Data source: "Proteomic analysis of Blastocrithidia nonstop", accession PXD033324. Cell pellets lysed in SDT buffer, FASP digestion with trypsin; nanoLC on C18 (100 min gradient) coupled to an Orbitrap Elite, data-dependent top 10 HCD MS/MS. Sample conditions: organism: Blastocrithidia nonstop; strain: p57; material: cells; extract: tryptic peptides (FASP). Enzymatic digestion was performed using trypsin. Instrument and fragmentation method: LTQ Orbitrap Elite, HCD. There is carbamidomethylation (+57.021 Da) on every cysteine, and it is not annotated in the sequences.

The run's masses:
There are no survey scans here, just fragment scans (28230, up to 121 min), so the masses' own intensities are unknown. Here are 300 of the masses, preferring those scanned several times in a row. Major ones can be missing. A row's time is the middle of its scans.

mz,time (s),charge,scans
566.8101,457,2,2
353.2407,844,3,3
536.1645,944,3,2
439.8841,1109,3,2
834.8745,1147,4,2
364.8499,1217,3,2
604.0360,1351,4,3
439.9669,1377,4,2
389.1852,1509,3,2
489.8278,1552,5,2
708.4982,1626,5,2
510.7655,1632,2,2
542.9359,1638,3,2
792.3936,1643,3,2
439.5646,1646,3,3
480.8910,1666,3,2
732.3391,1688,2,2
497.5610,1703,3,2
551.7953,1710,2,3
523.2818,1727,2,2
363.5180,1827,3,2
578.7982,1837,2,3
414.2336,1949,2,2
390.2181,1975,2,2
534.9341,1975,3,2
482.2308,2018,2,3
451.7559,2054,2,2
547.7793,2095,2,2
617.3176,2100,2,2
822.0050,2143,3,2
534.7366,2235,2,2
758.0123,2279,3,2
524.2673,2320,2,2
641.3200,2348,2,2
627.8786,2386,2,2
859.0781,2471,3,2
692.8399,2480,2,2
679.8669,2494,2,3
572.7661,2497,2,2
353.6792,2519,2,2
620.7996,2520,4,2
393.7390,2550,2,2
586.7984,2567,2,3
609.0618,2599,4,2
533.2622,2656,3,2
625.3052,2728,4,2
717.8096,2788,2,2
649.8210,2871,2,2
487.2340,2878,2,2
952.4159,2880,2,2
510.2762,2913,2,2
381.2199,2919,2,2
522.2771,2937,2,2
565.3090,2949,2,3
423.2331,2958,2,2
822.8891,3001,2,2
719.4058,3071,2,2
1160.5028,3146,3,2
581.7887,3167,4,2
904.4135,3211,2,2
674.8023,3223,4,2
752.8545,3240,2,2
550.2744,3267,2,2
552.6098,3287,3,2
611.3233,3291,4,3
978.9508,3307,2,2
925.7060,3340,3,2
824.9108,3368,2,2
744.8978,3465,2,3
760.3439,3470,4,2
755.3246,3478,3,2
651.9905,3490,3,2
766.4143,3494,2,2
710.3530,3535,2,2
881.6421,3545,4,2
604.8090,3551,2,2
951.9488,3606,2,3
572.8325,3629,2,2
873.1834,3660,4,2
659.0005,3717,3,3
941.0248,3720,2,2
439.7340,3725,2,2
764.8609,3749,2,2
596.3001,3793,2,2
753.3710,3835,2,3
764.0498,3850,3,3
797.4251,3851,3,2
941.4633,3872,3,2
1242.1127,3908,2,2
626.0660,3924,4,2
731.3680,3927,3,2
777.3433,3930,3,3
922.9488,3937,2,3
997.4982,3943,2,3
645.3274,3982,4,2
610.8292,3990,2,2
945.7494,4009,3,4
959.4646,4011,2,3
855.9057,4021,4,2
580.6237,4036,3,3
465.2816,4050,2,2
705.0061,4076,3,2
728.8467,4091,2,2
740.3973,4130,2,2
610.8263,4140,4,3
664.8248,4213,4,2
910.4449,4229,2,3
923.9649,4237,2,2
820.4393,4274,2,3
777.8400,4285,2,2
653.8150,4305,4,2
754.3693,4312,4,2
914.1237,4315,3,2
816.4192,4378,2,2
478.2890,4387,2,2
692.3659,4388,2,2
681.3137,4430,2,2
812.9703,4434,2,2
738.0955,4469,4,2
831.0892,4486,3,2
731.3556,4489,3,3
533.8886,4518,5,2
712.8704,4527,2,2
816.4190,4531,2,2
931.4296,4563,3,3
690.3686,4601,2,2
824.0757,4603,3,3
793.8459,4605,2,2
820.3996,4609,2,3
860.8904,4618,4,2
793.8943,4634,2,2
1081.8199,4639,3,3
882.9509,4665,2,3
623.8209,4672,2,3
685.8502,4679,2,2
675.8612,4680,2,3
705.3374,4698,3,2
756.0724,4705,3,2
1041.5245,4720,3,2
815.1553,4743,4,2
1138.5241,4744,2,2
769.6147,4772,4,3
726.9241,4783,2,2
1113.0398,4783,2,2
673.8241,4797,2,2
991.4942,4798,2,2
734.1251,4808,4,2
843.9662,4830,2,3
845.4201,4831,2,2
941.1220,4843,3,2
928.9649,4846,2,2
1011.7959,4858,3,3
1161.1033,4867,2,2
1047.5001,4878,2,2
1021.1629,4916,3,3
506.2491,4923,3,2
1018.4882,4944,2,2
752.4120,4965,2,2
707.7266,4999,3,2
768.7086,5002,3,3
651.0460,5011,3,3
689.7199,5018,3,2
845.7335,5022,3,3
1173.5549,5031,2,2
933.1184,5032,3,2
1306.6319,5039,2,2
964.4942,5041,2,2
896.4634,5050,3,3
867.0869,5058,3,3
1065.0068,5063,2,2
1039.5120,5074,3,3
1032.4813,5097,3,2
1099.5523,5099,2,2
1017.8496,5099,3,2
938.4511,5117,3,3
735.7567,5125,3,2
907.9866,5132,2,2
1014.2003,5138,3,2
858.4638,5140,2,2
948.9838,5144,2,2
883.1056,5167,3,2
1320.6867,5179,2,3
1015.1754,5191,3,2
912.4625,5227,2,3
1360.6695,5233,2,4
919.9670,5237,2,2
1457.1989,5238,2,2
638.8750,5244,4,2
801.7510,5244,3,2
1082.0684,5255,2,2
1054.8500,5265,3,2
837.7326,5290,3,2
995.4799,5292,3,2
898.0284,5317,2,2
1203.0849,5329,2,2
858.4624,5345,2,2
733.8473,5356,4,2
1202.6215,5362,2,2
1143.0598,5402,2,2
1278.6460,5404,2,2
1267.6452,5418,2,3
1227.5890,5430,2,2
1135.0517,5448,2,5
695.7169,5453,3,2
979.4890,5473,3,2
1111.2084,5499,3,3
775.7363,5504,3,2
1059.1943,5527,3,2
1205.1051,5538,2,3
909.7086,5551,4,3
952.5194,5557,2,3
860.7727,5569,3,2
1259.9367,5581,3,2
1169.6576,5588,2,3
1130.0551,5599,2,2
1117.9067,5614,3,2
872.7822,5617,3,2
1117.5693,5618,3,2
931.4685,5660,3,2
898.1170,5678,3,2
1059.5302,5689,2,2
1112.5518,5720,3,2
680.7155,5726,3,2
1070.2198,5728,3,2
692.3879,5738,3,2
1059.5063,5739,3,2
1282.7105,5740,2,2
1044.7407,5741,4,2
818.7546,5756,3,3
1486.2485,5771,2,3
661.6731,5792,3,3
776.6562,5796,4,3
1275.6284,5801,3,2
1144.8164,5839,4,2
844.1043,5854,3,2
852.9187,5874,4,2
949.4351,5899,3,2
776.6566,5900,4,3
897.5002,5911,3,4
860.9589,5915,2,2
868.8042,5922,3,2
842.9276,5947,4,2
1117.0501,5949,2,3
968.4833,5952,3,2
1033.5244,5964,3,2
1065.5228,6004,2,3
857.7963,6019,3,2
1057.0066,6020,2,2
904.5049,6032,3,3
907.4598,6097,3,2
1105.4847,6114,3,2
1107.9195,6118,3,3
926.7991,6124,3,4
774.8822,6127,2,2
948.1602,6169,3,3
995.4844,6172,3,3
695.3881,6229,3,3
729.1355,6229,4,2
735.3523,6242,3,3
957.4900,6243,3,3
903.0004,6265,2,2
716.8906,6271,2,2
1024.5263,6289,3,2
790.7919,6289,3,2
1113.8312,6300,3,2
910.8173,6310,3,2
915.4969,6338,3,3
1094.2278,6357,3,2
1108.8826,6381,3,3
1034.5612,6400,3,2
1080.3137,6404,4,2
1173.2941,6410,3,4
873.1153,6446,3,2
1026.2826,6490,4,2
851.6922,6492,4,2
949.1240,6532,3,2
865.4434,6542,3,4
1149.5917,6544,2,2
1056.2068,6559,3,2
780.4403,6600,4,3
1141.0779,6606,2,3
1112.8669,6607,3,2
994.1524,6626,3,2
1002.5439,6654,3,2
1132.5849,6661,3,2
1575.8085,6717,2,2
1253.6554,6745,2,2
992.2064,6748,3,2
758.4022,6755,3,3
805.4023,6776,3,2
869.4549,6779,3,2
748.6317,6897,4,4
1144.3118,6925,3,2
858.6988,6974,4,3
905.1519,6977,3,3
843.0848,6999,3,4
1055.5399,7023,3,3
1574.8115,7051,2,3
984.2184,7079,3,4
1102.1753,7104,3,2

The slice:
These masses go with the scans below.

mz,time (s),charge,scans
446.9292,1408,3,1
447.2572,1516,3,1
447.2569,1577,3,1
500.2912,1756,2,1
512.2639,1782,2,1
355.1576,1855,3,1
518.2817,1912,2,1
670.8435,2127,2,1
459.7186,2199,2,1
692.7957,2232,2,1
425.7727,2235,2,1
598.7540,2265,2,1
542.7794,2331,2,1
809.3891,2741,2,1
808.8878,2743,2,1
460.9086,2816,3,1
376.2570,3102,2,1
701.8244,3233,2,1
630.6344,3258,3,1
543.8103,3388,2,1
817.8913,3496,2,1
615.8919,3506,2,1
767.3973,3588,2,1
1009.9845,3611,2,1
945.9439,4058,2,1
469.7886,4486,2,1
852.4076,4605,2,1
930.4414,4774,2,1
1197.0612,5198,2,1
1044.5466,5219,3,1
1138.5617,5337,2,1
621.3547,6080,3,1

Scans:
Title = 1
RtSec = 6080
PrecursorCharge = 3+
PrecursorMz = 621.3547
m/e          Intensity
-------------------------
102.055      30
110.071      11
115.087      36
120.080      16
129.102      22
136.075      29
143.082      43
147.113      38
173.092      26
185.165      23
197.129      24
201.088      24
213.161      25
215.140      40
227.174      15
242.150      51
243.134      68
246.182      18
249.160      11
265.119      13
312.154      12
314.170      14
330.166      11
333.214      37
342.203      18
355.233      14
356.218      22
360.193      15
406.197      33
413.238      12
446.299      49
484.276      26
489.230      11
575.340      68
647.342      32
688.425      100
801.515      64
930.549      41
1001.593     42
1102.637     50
Ions assigned: y1+ (147.113); y2+ (246.182); y3+ (333.214); y4+ (446.299); y5+ (575.340); y6+ (688.425); y7+ (801.515); y8+ (930.549); y9+ (1001.593); y10+ (1102.637); b2+ (143.082); b3+ (242.150); b4+ (355.233); b5+ (484.276); b6+ (647.342); y1-H2O+ (129.102); y4-NH3++ (215.140); a2+ (115.087); internal TA (173.092); internal VL-CO (185.165); internal AE (201.088); internal VL (213.161); internal LL (227.174); internal LE (243.134); internal ELS-H2O (312.154); internal AEL (314.170); internal ELS (330.166); internal VLE (342.203); internal ELL (356.218); internal LEY (406.197); internal AVLE (413.238); imm E (102.055); imm Y (136.075)
Assignment: AAVLEYLTAELLELSVK (confident)

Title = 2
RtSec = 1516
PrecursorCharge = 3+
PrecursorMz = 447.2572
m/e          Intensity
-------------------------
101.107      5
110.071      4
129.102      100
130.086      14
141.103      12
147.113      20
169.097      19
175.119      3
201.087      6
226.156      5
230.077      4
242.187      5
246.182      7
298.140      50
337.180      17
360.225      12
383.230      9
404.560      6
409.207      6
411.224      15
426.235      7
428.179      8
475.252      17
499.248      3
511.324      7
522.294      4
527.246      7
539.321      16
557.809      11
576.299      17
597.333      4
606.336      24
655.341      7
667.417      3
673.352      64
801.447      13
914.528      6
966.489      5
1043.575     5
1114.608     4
Ions assigned: y1+ (147.113); y2+ (246.182); y3+ (360.225); y4+ (475.252); y5+ (576.299); y6+ (673.352); y6++ (337.180); y7+ (801.447); y8+ (914.528); y9+ (1043.575); y9++ (522.294); y10+ (1114.608); y10++ (557.809); y11++ (606.336); y11+++ (404.560); b2+ (226.156); b4+ (426.235); b5+ (539.321); b6+ (667.417); b11++ (597.333); y1-H2O+ (129.102); y1-NH3+ (130.086); y6-H2O+ (655.341); b4-NH3+ (409.207); a1+ (101.107); a5+ (511.324); internal PA-CO (141.103); internal PA (169.097); internal AE (201.087); internal N(deam)N (230.077); internal IK (242.187); internal PAE (298.140); internal PAEI (411.224); internal PTN(deam)N (428.179); internal PTN(deam)NV (527.246)
Assignment: KPAEIKPTN(deam)NVK (fairly confident)

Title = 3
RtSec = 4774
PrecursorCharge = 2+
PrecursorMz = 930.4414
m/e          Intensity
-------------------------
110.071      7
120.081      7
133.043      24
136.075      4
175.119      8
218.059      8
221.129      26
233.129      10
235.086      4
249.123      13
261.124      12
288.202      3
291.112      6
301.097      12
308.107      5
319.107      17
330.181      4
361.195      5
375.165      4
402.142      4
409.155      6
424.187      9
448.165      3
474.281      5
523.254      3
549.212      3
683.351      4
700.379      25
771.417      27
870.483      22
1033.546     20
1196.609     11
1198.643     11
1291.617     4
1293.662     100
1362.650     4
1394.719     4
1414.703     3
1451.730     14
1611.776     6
Ions assigned: y1+ (175.119); y2+ (361.195); y3+ (474.281); y5+ (700.379); y6+ (771.417); y7+ (870.483); y8+ (1033.546); y9+ (1196.609); y10+ (1293.662); y11+ (1394.719); y12+ (1451.730); y13+ (1611.776); b2+ (249.123); b3+ (409.155); y5-NH3+ (683.351); b4-H2O+ (448.165); b5-H2O+ (549.212); a2+ (221.129); internal CG (218.059); internal PY-CO (233.129); internal PY (261.124); internal CGT-H2O (301.097); internal FC (308.107); internal CGT (319.107); internal PYY (424.187); internal PYYV (523.254); imm F (120.081); imm C(cam) (133.043); imm Y (136.075)
Assignment: TFCGTPYYVAPEIWR (confident)

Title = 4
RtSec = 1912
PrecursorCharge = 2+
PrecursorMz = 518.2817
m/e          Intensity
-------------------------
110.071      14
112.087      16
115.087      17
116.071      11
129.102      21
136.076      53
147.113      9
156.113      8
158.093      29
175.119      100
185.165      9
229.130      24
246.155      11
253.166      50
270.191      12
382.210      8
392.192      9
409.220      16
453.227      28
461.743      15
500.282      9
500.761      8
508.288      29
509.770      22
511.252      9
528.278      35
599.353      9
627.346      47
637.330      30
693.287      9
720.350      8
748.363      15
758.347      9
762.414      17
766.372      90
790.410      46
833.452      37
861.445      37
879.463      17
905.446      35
Ions assigned: y1+ (175.119); y2+ (246.155); y3+ (409.220); y4+ (508.288); y5+ (637.330); y6+ (766.372); y7++ (461.743); b2+ (270.191); b4+ (528.278); b5+ (627.346); b6+ (790.410); b7+ (861.445); y1-NH3+ (158.093); y2-NH3+ (229.130); y3-NH3+ (392.192); y6-H2O+ (748.363); y7-NH3+ (905.446); y7-NH3++ (453.227); b2-NH3+ (253.166); b3-NH3+ (382.210); b4-NH3+ (511.252); a4+ (500.282); a5+ (599.353); a6+ (762.414); a7+ (833.452); prec-NH3++ (509.770); imm R-NH3 (112.087); imm Y (136.076)
Assignment: LREEVYAR (confident)

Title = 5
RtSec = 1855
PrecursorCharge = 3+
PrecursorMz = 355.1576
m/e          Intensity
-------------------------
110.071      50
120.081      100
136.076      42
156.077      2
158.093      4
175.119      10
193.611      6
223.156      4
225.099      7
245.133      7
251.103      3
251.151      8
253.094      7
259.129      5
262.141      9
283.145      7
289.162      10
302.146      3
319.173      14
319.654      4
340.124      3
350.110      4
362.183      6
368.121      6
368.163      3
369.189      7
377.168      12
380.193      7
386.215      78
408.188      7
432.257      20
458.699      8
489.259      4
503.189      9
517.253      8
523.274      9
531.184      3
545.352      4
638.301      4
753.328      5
Ions assigned: y1+ (175.119); y3+ (289.162); y4+ (386.215); y4++ (193.611); y5+ (523.274); y5++ (262.141); y6+ (638.301); y6++ (319.654); y7+ (753.328); y7++ (377.168); y8++ (458.699); y1-NH3+ (158.093); y4-NH3+ (369.189); y7-H2O++ (368.163); a2+ (283.145); internal DH-CO (225.099); internal DH (253.094); internal DDH (368.121); internal YDDH (531.184); imm H (110.071); imm F (120.081); imm Y (136.076)
Assignment: FYDDHPGGR (confident)

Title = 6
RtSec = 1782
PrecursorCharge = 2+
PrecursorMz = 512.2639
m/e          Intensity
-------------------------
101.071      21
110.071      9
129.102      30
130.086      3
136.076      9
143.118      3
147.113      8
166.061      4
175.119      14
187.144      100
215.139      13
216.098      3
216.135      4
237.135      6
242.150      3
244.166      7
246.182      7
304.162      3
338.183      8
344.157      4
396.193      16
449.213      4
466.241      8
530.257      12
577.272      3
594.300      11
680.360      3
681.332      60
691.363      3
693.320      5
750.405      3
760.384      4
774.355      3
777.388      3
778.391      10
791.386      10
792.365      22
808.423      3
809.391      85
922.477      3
Ions assigned: y1+ (175.119); y2+ (338.183); y3+ (466.241); y4+ (594.300); y5+ (681.332); y6+ (809.391); y7+ (922.477); b2+ (215.139); y3-NH3+ (449.213); y4-NH3+ (577.272); y6-H2O+ (791.386); y6-NH3+ (792.365); y6-H2O++ (396.193); a2+ (187.144); internal QS (216.098); internal LQ (242.150); internal QSQ (344.157); imm Q (101.071); imm Y (136.076)
Assignment: TLQSQQYR (confident)

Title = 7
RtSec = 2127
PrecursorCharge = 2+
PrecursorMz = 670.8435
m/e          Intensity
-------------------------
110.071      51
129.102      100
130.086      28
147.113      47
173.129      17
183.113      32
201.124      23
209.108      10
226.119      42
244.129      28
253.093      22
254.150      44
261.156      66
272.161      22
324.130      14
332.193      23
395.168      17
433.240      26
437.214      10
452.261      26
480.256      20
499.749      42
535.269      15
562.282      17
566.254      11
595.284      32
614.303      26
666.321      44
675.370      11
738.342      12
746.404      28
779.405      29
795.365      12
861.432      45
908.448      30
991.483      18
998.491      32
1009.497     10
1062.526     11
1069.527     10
Ions assigned: y1+ (147.113); y2+ (261.156); y3+ (332.193); y4+ (433.240); y5+ (562.282); y6+ (675.370); y7+ (746.404); y8+ (861.432); y9+ (998.491); y9++ (499.749); y10+ (1069.527); y10++ (535.269); y12++ (614.303); b2+ (201.124); b3+ (272.161); b5+ (480.256); b6+ (595.284); b7+ (666.321); b8+ (779.405); b9+ (908.448); b10+ (1009.497); y1-H2O+ (129.102); y1-NH3+ (130.086); y2-NH3+ (244.129); b2-H2O+ (183.113); b3-H2O+ (254.150); b10-H2O+ (991.483); b11-H2O+ (1062.526); a2+ (173.129); a5+ (452.261); internal HD (253.093); internal AHD (324.130); internal AAHD (395.168); internal HDAL (437.214); imm H (110.071)
Assignment: LSAAHDALETANK (confident)

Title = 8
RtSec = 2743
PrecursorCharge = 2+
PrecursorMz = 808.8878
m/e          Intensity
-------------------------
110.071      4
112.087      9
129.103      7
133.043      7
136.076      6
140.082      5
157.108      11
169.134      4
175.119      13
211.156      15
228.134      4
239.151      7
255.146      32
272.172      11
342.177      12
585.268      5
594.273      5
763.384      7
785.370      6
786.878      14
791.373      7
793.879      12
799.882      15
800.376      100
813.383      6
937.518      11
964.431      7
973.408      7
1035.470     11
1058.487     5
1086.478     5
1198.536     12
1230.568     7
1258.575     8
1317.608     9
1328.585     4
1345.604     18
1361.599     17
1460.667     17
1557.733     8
Ions assigned: y1+ (175.119); y2+ (272.172); y8+ (964.431); y9+ (1035.470); y10+ (1198.536); y11+ (1361.599); y12+ (1460.667); b7+ (973.408); b8+ (1086.478); b9++ (594.273); b10+ (1258.575); b11+ (1345.604); y1-H2O+ (157.108); y2-NH3+ (255.146); y3-NH3+ (342.177); b2-NH3+ (239.151); b9-H2O++ (585.268); b11-NH3+ (1328.585); a8+ (1058.487); a11+ (1317.608); prec-H2O++ (799.882); prec-NH3++ (800.376); imm R-NH3 (112.087); imm C(cam) (133.043); imm Y (136.076)
Assignment: RVYYACCLTASPR (confident)

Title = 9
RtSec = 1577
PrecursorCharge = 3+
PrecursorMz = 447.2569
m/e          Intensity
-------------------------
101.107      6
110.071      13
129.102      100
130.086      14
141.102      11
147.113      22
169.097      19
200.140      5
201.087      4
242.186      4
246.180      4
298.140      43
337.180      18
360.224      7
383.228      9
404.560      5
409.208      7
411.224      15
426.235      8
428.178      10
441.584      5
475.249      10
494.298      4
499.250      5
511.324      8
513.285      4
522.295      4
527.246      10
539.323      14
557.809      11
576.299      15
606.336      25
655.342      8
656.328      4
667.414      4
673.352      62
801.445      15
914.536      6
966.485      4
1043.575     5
Same precursor as scan 2. Shared peaks include that scan's y6++, y7+, y8+, y9+, y9++, y10++, y11++ and y11+++.
Ions assigned: y1+ (147.113); y2+ (246.180); y3+ (360.224); y4+ (475.249); y5+ (576.299); y6+ (673.352); y6++ (337.180); y7+ (801.445); y8+ (914.536); y9+ (1043.575); y9++ (522.295); y10++ (557.809); y11++ (606.336); y11+++ (404.560); b4+ (426.235); b5+ (539.323); b6+ (667.414); y1-H2O+ (129.102); y1-NH3+ (130.086); y6-H2O+ (655.342); y6-NH3+ (656.328); y9-H2O++ (513.285); b4-NH3+ (409.208); a1+ (101.107); a5+ (511.324); prec-NH3+++ (441.584); internal PA-CO (141.102); internal PA (169.097); internal AE (201.087); internal IK (242.186); internal PAE (298.140); internal PAEI (411.224); internal PTN(deam)N (428.178); internal PTN(deam)NV (527.246)
Assignment: KPAEIKPTN(deam)NVK (fairly confident); else KPAEIKPTNN(deam)VK (doubtful)

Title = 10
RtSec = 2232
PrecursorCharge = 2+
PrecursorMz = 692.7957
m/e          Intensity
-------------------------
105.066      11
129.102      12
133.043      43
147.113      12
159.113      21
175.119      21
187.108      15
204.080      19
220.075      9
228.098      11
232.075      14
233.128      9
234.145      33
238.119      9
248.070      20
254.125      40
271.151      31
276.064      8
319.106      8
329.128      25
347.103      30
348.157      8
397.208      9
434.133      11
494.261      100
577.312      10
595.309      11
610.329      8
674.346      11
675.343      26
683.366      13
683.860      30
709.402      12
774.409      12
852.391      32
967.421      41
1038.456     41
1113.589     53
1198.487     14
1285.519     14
Ions assigned: y1+ (147.113); y2+ (234.145); y3+ (397.208); y4+ (494.261); y5+ (595.309); y7+ (852.391); y8+ (967.421); y9+ (1038.456); y10+ (1198.487); y11+ (1285.519); b2+ (187.108); y1-H2O+ (129.102); y6-H2O+ (674.346); b3-H2O+ (329.128); a2+ (159.113); internal CA-CO (204.080); internal SC-CO (220.075); internal CA (232.075); internal SC (248.070); internal DC (276.064); internal SCA (319.106); internal CAD (347.103); internal PYS (348.157); internal SCAD (434.133); imm C(cam) (133.043)
Assignment: VSCADCPTPYSK (confident)

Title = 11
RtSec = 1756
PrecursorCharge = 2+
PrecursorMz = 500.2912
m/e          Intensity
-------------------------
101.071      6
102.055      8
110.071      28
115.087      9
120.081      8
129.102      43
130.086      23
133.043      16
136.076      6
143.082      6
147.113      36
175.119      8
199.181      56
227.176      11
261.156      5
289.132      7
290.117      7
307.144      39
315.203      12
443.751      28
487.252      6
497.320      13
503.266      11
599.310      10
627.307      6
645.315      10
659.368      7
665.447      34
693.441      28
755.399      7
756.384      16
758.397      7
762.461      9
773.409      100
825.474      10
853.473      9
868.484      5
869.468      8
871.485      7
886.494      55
Ions assigned: y1+ (147.113); y2+ (307.144); y4+ (503.266); y5+ (659.368); y6+ (773.409); y7+ (886.494); y7++ (443.751); b2+ (227.176); b4+ (497.320); b6+ (693.441); b7+ (853.473); y1-H2O+ (129.102); y1-NH3+ (130.086); y2-H2O+ (289.132); y2-NH3+ (290.117); y6-NH3+ (756.384); y7-NH3+ (869.468); a2+ (199.181); a6+ (665.447); a7+ (825.474); imm C(cam) (133.043)
Assignment: LLNRPVCK (confident)

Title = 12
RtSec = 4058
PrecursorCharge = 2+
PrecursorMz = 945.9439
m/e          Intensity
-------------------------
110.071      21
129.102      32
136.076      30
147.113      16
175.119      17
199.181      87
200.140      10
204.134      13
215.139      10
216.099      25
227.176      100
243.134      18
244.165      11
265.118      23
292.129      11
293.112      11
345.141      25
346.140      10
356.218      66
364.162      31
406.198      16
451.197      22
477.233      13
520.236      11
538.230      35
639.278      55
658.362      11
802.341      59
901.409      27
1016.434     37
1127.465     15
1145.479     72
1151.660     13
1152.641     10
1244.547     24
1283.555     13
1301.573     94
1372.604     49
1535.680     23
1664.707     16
Ions assigned: y1+ (147.113); y2+ (204.134); y3+ (364.162); y4+ (451.197); y5+ (538.230); y6+ (639.278); y7+ (802.341); y8+ (901.409); y9+ (1016.434); y10+ (1145.479); y11+ (1244.547); y12+ (1301.573); y13+ (1372.604); y14+ (1535.680); y15+ (1664.707); b2+ (227.176); b3+ (356.218); y1-H2O+ (129.102); y10-H2O+ (1127.465); y12-H2O+ (1283.555); a2+ (199.181); internal LE-CO (215.139); internal LE (243.134); internal YT (265.118); internal YAG (292.129); internal EY (293.112); internal LEY (406.198); internal LEYA (477.233); imm Y (136.076)
Assignment: LLEYAGVEDVYTSSCGK (confident)

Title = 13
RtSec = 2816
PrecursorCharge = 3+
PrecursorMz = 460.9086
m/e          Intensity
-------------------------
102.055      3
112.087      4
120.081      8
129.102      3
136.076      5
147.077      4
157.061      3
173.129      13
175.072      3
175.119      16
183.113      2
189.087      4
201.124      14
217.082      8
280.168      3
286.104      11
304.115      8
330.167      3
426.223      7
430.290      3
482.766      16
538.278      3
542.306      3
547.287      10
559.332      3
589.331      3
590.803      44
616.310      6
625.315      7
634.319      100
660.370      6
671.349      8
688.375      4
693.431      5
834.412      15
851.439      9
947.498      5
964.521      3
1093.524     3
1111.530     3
Ions assigned: y1+ (175.119); y3+ (430.290); y4+ (559.332); y4++ (280.168); y5+ (688.375); y6+ (851.439); y6++ (426.223); y7+ (964.521); y7++ (482.766); y8++ (547.287); y9++ (590.803); y10++ (634.319); b2+ (201.124); y4-NH3+ (542.306); y5-NH3+ (671.349); y6-NH3+ (834.412); y7-NH3+ (947.498); y8-H2O++ (538.278); y10-H2O++ (625.315); b2-H2O+ (183.113); a2+ (173.129); internal SS-CO (147.077); internal SS-H2O (157.061); internal SS (175.072); internal SE-CO (189.087); internal SE (217.082); internal SSE-H2O (286.104); internal SSE (304.115); internal SEI (330.167); imm E (102.055); imm R-NH3 (112.087); imm Y (136.076)
Assignment: ISSEIYEEVRR (confident)

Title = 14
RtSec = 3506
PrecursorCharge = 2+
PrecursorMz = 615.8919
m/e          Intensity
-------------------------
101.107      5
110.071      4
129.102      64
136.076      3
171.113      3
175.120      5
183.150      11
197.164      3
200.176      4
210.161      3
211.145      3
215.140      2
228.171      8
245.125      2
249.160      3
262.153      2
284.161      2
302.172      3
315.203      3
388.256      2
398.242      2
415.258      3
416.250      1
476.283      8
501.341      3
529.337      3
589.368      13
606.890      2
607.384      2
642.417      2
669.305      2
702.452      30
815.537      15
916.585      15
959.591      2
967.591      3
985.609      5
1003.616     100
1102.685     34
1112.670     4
Ions assigned: y1+ (175.120); y2+ (262.153); y4+ (476.283); y5+ (589.368); y6+ (702.452); y7+ (815.537); y8+ (916.585); y9+ (1003.616); y10+ (1102.685); b2+ (228.171); b3+ (315.203); b4+ (416.250); b5+ (529.337); b6+ (642.417); y2-NH3+ (245.125); y9-H2O+ (985.609); b2-H2O+ (210.161); b2-NH3+ (211.145); b4-H2O+ (398.242); a1+ (101.107); a2+ (200.176); a4+ (388.256); a5+ (501.341); prec-H2O++ (606.890); prec-NH3++ (607.384); internal TI (215.140); internal STI-H2O (284.161); internal STI (302.172); internal STIL (415.258)
Assignment: KVSTILITLSR (confident)

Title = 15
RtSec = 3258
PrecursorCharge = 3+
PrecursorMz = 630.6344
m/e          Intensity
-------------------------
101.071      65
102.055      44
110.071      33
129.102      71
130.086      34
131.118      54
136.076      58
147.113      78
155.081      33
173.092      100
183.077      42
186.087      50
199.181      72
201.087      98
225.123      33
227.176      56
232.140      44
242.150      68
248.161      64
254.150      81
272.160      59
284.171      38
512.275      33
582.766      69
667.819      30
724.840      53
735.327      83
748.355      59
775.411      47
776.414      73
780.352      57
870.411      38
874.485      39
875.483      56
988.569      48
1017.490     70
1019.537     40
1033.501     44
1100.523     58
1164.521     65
Ions assigned: y1+ (147.113); y2+ (248.161); y4+ (512.275); y8+ (1017.490); y9+ (1164.521); y9++ (582.766); y11++ (667.819); y12++ (724.840); b2+ (201.087); y1-H2O+ (129.102); y1-NH3+ (130.086); y9-CH4SO+ (1100.523); y13-NH3++ (780.352); b2-H2O+ (183.077); a1+ (102.055); a2+ (173.092); internal NA (186.087); internal LQ (242.150); imm Q (101.071); imm Y (136.076)
Assignment: EALQNAVM(ox)FDKDTYTK (confident)

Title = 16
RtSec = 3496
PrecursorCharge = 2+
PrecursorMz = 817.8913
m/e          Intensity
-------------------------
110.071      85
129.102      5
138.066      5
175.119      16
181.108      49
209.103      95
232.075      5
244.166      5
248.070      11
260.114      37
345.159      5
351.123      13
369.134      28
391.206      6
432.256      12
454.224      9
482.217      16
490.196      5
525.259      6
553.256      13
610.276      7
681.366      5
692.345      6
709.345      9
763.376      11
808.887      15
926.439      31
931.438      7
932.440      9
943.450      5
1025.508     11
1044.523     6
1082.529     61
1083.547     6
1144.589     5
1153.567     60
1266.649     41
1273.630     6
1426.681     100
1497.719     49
Ions assigned: y1+ (175.119); y4+ (432.256); y6+ (692.345); y7+ (763.376); y8+ (926.439); y9+ (1025.508); y10+ (1082.529); y11+ (1153.567); y12+ (1266.649); y13+ (1426.681); y14+ (1497.719); b2+ (209.103); b3+ (369.134); b4+ (482.217); b5+ (553.256); b6+ (610.276); b7+ (709.345); b9+ (943.450); b3-H2O+ (351.123); a2+ (181.108); a4+ (454.224); a5+ (525.259); prec-H2O++ (808.887); internal AC (232.075); internal ACL (345.159); imm H (110.071)
Assignment: HACLAGVYAMESAVR (confident)

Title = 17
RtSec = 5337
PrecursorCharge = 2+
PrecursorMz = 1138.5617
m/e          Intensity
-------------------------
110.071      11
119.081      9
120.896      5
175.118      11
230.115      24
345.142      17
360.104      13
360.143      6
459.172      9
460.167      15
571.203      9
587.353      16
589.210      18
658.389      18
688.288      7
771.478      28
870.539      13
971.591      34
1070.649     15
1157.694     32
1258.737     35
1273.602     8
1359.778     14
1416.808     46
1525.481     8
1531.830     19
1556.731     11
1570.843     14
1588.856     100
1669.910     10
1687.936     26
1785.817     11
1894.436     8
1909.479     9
Ions assigned: y1+ (175.118); y5+ (587.353); y6+ (658.389); y7+ (771.478); y8+ (870.539); y9+ (971.591); y10+ (1070.649); y11+ (1157.694); y12+ (1258.737); y13+ (1359.778); y14+ (1416.808); y15+ (1531.830); y16+ (1588.856); y17+ (1687.936); b2+ (230.115); b3+ (345.142); b4+ (460.167); b5+ (589.210); b6+ (688.288); y16-H2O+ (1570.843); y17-H2O+ (1669.910); b5-H2O+ (571.203); internal DDE (360.104); internal DDEV (459.172)
Assignment: TQDDEVGDGTTSVTVLAGELLR (confident)

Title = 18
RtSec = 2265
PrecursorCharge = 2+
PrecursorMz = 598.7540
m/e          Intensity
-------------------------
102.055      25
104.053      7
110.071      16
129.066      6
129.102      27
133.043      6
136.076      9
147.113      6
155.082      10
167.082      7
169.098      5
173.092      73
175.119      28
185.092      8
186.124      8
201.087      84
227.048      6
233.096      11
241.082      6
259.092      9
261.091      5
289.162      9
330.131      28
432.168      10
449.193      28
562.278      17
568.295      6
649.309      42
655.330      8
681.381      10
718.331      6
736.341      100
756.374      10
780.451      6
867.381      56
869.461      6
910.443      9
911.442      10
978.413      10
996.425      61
Ions assigned: none
Assignment: unidentified

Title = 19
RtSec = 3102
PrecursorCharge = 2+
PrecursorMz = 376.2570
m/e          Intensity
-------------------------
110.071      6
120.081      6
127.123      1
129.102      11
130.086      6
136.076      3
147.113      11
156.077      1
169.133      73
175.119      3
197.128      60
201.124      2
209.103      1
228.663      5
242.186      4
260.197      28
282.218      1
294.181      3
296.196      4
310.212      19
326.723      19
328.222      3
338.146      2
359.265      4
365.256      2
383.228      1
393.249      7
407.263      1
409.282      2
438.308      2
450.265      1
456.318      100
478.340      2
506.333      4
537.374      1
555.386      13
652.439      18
Ions assigned: y1+ (147.113); y2+ (260.197); y3+ (359.265); y4+ (456.318); y4++ (228.663); y5+ (555.386); y6+ (652.439); y6++ (326.723); b2+ (197.128); b3+ (296.196); b4+ (393.249); y1-H2O+ (129.102); y1-NH3+ (130.086); y2-H2O+ (242.186); y4-H2O+ (438.308); a2+ (169.133); a4+ (365.256); internal PVP (294.181); internal PVL (310.212); internal VPVL (409.282); internal PVPVL (506.333)
Assignment: VPVPVLK (fairly confident)

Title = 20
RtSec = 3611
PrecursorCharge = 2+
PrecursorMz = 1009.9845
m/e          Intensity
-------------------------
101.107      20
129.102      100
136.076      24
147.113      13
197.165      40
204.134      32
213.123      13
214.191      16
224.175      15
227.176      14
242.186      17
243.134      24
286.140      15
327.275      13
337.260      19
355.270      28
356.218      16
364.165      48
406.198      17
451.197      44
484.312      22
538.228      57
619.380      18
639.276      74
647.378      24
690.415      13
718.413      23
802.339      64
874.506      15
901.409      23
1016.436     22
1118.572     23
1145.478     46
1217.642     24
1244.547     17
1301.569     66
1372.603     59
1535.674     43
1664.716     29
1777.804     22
Relative to scan 12, the neutral mass is about 128.08 Da heavier. Recurring here: scan 12's y8+, y9+, y10+, y11+, y12+, y13+, y14+ and y15+.
Ions assigned: y1+ (147.113); y2+ (204.134); y3+ (364.165); y4+ (451.197); y5+ (538.228); y6+ (639.276); y7+ (802.339); y8+ (901.409); y9+ (1016.436); y10+ (1145.478); y11+ (1244.547); y12+ (1301.569); y13+ (1372.603); y14+ (1535.674); y15+ (1664.716); y16+ (1777.804); b2+ (242.186); b3+ (355.270); b4+ (484.312); b5+ (647.378); b6+ (718.413); b8+ (874.506); b10+ (1118.572); b11+ (1217.642); y1-H2O+ (129.102); b2-H2O+ (224.175); b3-H2O+ (337.260); a1+ (101.107); a2+ (214.191); a3+ (327.275); a5+ (619.380); a6+ (690.415); internal LL (227.176); internal LE (243.134); internal GVE (286.140); internal LLE (356.218); internal LEY (406.198); imm Y (136.076)
Assignment: KLLEYAGVEDVYTSSCGK (confident)

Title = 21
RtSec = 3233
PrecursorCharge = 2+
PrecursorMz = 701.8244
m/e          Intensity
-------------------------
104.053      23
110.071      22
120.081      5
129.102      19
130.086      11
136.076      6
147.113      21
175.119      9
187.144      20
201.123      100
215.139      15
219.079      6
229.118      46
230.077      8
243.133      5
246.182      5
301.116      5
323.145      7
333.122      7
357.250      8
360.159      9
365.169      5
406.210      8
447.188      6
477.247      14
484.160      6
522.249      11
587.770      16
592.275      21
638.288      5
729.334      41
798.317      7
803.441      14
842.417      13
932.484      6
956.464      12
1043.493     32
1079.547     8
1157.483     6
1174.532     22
Ions assigned: y1+ (147.113); y2+ (246.182); y3+ (406.210); y4+ (477.247); y5+ (592.275); y6+ (729.334); y6++ (365.169); y7+ (842.417); y9+ (1043.493); y9++ (522.249); y10+ (1174.532); y10++ (587.770); b2+ (229.118); b3+ (360.159); y1-H2O+ (129.102); y1-NH3+ (130.086); a2+ (201.123); internal MNS (333.122); internal HDAC (484.160); imm M (104.053); imm H (110.071)
Assignment: DIMNSIHDACVK (fairly confident); else DIMSNIHDACVK (doubtful)

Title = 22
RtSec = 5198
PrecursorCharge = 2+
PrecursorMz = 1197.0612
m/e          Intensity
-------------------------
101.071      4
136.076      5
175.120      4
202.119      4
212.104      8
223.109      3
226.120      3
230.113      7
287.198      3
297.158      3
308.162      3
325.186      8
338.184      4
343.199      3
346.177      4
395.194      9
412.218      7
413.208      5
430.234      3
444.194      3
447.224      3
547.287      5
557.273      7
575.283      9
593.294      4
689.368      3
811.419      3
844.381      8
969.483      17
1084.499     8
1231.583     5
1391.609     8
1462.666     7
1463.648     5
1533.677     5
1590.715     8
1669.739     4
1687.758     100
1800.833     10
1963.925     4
Ions assigned: none
Assignment: no peptide assigned

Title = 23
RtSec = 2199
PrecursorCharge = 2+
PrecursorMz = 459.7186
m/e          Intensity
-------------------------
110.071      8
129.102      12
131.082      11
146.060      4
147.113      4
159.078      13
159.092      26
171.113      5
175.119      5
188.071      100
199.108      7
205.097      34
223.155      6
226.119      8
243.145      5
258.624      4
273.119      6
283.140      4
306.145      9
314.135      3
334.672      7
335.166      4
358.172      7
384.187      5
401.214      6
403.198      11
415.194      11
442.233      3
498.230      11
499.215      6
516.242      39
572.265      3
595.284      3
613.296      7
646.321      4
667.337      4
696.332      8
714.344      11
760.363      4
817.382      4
Ions assigned: y1+ (205.097); y2+ (306.145); y3+ (403.198); y5+ (646.321); y6+ (760.363); y7+ (817.382); b2+ (159.078); b3+ (273.119); b4+ (401.214); b5+ (516.242); b5++ (258.624); b6+ (613.296); b7+ (714.344); b4-NH3+ (384.187); b5-H2O+ (498.230); b5-NH3+ (499.215); b6-H2O+ (595.284); b7-H2O+ (696.332); a2+ (131.082); internal PT-CO (171.113); internal PT (199.108); internal NK (243.145); internal DPT (314.135); internal NKD (358.172); internal GNKD (415.194); internal KDPT (442.233); imm W (159.092)
Assignment: TGNKDPTW (confident)

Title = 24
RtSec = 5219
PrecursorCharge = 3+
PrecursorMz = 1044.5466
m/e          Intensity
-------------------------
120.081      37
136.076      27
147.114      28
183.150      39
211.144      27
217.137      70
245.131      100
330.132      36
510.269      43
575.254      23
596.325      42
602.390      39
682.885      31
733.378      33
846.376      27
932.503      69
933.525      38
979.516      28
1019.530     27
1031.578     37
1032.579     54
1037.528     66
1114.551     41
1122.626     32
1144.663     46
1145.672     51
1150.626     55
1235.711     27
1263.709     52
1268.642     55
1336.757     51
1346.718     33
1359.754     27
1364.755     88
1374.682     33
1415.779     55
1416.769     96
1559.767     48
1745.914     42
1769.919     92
Ions assigned: y1+ (147.114); y6+ (733.378); y8+ (979.516); y11+ (1268.642); y13+ (1559.767); y15+ (1769.919); b6+ (596.325); b22++ (1150.626); imm F (120.081); imm Y (136.076)
Assignment: AGVRPDPITGAILTPIYQSTTFVQESIEK (fairly confident)

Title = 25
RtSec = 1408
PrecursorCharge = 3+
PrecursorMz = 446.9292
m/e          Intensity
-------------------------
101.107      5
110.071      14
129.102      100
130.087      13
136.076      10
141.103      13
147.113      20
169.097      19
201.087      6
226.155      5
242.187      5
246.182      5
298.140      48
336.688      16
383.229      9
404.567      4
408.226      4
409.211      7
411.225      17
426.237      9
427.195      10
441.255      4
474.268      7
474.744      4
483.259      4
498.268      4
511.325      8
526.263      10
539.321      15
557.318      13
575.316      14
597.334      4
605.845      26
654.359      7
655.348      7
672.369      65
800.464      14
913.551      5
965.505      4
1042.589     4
Compared with scan 9, this peptide measures about 0.98 Da lighter. Recurring here: scan 9's b4+, b5+, y1+ and y2+. Moved by the same mass, divided by the ion's charge: that scan's y4+ to 474.268, y5+ to 575.316, y6+ to 672.369, y6++ to 336.688, y7+ to 800.464.
Ions assigned: y1+ (147.113); y2+ (246.182); y4+ (474.268); y5+ (575.316); y6+ (672.369); y6++ (336.688); y7+ (800.464); y8+ (913.551); y9+ (1042.589); y10++ (557.318); y11++ (605.845); b2+ (226.155); b4+ (426.237); b5+ (539.321); y1-H2O+ (129.102); y1-NH3+ (130.087); y6-H2O+ (654.359); y6-NH3+ (655.348); y11-NH3++ (597.334); b4-H2O+ (408.226); b4-NH3+ (409.211); a1+ (101.107); a5+ (511.325); prec-NH3+++ (441.255); internal PA-CO (141.103); internal PA (169.097); internal AE (201.087); internal IK (242.187); internal PAE (298.140); internal PAEI (411.225); internal PTNN (427.195); internal PTNNV (526.263)
Assignment: KPAEIKPTNNVK (confident)

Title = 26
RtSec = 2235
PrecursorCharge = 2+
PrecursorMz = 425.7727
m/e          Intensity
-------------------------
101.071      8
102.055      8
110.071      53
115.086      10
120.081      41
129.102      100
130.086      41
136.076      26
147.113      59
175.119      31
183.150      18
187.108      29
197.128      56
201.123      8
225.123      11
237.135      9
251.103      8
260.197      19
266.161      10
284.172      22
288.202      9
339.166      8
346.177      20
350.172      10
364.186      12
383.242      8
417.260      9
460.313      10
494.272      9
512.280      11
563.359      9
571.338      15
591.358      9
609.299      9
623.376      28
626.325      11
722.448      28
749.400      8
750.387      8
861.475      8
Ions assigned: y1+ (147.113); y2+ (260.197); y4+ (460.313); y5+ (623.376); y6+ (722.448); b5+ (591.358); y1-H2O+ (129.102); y1-NH3+ (130.086); a5+ (563.359); prec-NH3++ (417.260); internal YSL-H2O (346.177); internal VYS (350.172); internal YSL (364.186); imm Y (136.076)
Assignment: KVYSLIK (fairly confident)

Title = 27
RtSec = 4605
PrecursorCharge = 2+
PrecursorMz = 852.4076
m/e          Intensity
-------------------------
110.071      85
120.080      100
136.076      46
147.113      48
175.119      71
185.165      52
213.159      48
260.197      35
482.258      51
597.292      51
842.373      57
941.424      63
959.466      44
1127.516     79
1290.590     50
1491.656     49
Ions assigned: y1+ (147.113); y4+ (482.258); y5+ (597.292); y7+ (842.373); y8+ (941.424); y9+ (1127.516); y10+ (1290.590); y12+ (1491.656); b2+ (213.159); b8-NH3+ (959.466); a2+ (185.165); imm F (120.080); imm Y (136.076)
Assignment: VLNSYWVNMDSTFK (confident)

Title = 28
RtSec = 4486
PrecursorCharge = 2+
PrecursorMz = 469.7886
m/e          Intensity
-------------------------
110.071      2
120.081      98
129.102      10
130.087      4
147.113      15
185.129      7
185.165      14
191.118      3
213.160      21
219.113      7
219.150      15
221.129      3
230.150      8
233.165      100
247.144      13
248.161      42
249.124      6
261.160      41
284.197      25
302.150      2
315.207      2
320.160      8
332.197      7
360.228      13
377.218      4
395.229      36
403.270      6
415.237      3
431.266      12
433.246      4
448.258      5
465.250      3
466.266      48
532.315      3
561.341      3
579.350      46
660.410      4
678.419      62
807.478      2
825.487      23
Ions assigned: y1+ (147.113); y2+ (248.161); y3+ (395.229); y4+ (466.266); y5+ (579.350); y6+ (678.419); y7+ (825.487); b2+ (261.160); b3+ (360.228); y1-H2O+ (129.102); y1-NH3+ (130.087); y2-H2O+ (230.150); y3-H2O+ (377.218); y4-H2O+ (448.258); y5-H2O+ (561.341); y6-H2O+ (660.410); y7-H2O+ (807.478); a2+ (233.165); internal IA (185.129); internal VI-CO (185.165); internal AF-CO (191.118); internal VI (213.160); internal AF (219.113); internal FV-CO (219.150); internal FT-CO (221.129); internal FV (247.144); internal FT (249.124); internal VIA (284.197); internal AFT-H2O (302.150); internal AFT (320.160); internal IAF (332.197); internal FVIA (431.266); internal IAFT (433.246); imm F (120.081)
Assignment: LFVIAFTK (confident)

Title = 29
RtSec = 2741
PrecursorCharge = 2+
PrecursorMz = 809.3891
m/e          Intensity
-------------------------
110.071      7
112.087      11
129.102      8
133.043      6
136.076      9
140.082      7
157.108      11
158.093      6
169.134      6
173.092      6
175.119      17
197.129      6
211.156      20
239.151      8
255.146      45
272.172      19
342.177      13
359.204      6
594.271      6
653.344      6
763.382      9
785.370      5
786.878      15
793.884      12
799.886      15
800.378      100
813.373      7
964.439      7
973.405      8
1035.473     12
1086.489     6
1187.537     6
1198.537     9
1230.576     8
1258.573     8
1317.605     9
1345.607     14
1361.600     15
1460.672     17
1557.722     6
Ions assigned: y1+ (175.119); y2+ (272.172); y3+ (359.204); y8+ (964.439); y9+ (1035.473); y10+ (1198.537); y11+ (1361.600); y12+ (1460.672); b5+ (653.344); b6+ (813.373); b7+ (973.405); b8+ (1086.489); b9+ (1187.537); b9++ (594.271); b10+ (1258.573); b11+ (1345.607); y1-H2O+ (157.108); y1-NH3+ (158.093); y2-NH3+ (255.146); y3-NH3+ (342.177); b2-NH3+ (239.151); a10+ (1230.576); a11+ (1317.605); prec-H2O++ (799.886); prec-NH3++ (800.378); internal TA (173.092); imm R-NH3 (112.087); imm C(cam) (133.043); imm Y (136.076)
Assignment: RVYYACCLTASPR at M+1 (confident)

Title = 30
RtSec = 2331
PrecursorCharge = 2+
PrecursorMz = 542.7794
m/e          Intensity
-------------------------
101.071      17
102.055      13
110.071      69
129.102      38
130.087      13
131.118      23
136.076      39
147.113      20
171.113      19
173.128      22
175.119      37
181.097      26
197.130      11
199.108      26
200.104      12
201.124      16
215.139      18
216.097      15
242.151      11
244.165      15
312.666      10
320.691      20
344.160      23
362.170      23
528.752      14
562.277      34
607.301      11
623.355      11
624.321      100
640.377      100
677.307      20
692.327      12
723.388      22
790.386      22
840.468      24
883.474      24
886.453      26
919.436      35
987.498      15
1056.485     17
Ions assigned: y1+ (175.119); y6+ (624.321); y6++ (312.666); y7+ (723.388); y8+ (886.453); y9+ (987.498); b2+ (199.108); b3+ (362.170); b2-H2O+ (181.097); b3-H2O+ (344.160); a2+ (171.113); internal VP (197.130); internal SAG (216.097); imm H (110.071); imm Y (136.076)
Assignment: PTYVPHSAGR (confident)

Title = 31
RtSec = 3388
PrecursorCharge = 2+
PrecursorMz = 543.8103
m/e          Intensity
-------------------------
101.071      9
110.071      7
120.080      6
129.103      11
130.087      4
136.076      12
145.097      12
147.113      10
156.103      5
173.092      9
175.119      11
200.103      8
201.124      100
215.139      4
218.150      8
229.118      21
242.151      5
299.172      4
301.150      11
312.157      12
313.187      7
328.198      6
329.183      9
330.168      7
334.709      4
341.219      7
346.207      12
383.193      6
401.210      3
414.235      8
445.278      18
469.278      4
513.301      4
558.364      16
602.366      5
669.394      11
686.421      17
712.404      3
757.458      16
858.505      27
Ions assigned: y1+ (147.113); y2+ (218.150); y3+ (346.207); y4+ (445.278); y5+ (558.364); y6+ (686.421); y7+ (757.458); y8+ (858.505); b2+ (229.118); b3+ (330.168); y1-H2O+ (129.103); y1-NH3+ (130.087); y3-H2O+ (328.198); y3-NH3+ (329.183); y6-NH3+ (669.394); b3-H2O+ (312.157); b4-H2O+ (383.193); a2+ (201.124); internal TA-CO (145.097); internal TA (173.092); internal AQ (200.103); internal IT (215.139); internal QI (242.151); internal VQA (299.172); internal TAQ (301.150); internal AQI (313.187); internal QIV (341.219); internal ITAQ (414.235); internal QIVQ (469.278); imm Q (101.071)
Assignment: DITAQIVQAK (confident)

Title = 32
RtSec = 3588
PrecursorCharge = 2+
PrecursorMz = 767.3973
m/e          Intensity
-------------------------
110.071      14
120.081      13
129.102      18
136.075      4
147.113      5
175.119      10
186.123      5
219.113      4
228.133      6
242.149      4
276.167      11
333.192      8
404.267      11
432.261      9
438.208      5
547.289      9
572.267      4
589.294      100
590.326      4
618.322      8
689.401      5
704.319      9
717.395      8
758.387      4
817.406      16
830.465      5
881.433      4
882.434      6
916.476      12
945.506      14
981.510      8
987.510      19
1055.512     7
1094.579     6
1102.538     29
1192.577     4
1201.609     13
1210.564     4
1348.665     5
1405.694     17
Ions assigned: y1+ (175.119); y2+ (276.167); y5+ (589.294); y6+ (704.319); y7+ (817.406); y8+ (916.476); y9+ (987.510); y10+ (1102.538); y11+ (1201.609); y12+ (1348.665); y13+ (1405.694); b2+ (186.123); b3+ (333.192); b4+ (432.261); b5+ (547.289); b6+ (618.322); b7+ (717.395); b9+ (945.506); y5-NH3+ (572.267); a4+ (404.267); a6+ (590.326); a7+ (689.401); prec-H2O++ (758.387); imm F (120.081)
Assignment: KGFVDAVIDPSETR (confident)

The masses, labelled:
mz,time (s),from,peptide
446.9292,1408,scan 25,KPAEIKPTNNVK
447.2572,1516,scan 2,KPAEIKPTN(deam)NVK
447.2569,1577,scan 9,KPAEIKPTN(deam)NVK (site uncertain)
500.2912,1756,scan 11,LLNRPVCK
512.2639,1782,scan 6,TLQSQQYR
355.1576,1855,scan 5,FYDDHPGGR
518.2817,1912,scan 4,LREEVYAR
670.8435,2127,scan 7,LSAAHDALETANK
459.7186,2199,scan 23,TGNKDPTW
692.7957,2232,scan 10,VSCADCPTPYSK
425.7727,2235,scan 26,KVYSLIK
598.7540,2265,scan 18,unlabelled
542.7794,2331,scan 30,PTYVPHSAGR
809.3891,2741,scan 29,RVYYACCLTASPR at M+1
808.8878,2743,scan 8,RVYYACCLTASPR
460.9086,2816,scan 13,ISSEIYEEVRR
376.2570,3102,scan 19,VPVPVLK
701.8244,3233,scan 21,DIMNSIHDACVK
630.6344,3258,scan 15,EALQNAVM(ox)FDKDTYTK
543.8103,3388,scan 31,DITAQIVQAK
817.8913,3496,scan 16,HACLAGVYAMESAVR
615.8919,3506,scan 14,KVSTILITLSR
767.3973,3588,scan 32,KGFVDAVIDPSETR
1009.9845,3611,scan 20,KLLEYAGVEDVYTSSCGK
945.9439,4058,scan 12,LLEYAGVEDVYTSSCGK
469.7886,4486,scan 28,LFVIAFTK
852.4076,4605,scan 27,VLNSYWVNMDSTFK
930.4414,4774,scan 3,TFCGTPYYVAPEIWR
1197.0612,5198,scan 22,unlabelled
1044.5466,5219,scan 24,AGVRPDPITGAILTPIYQSTTFVQESIEK
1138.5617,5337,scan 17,TQDDEVGDGTTSVTVLAGELLR
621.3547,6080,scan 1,AAVLEYLTAELLELSVK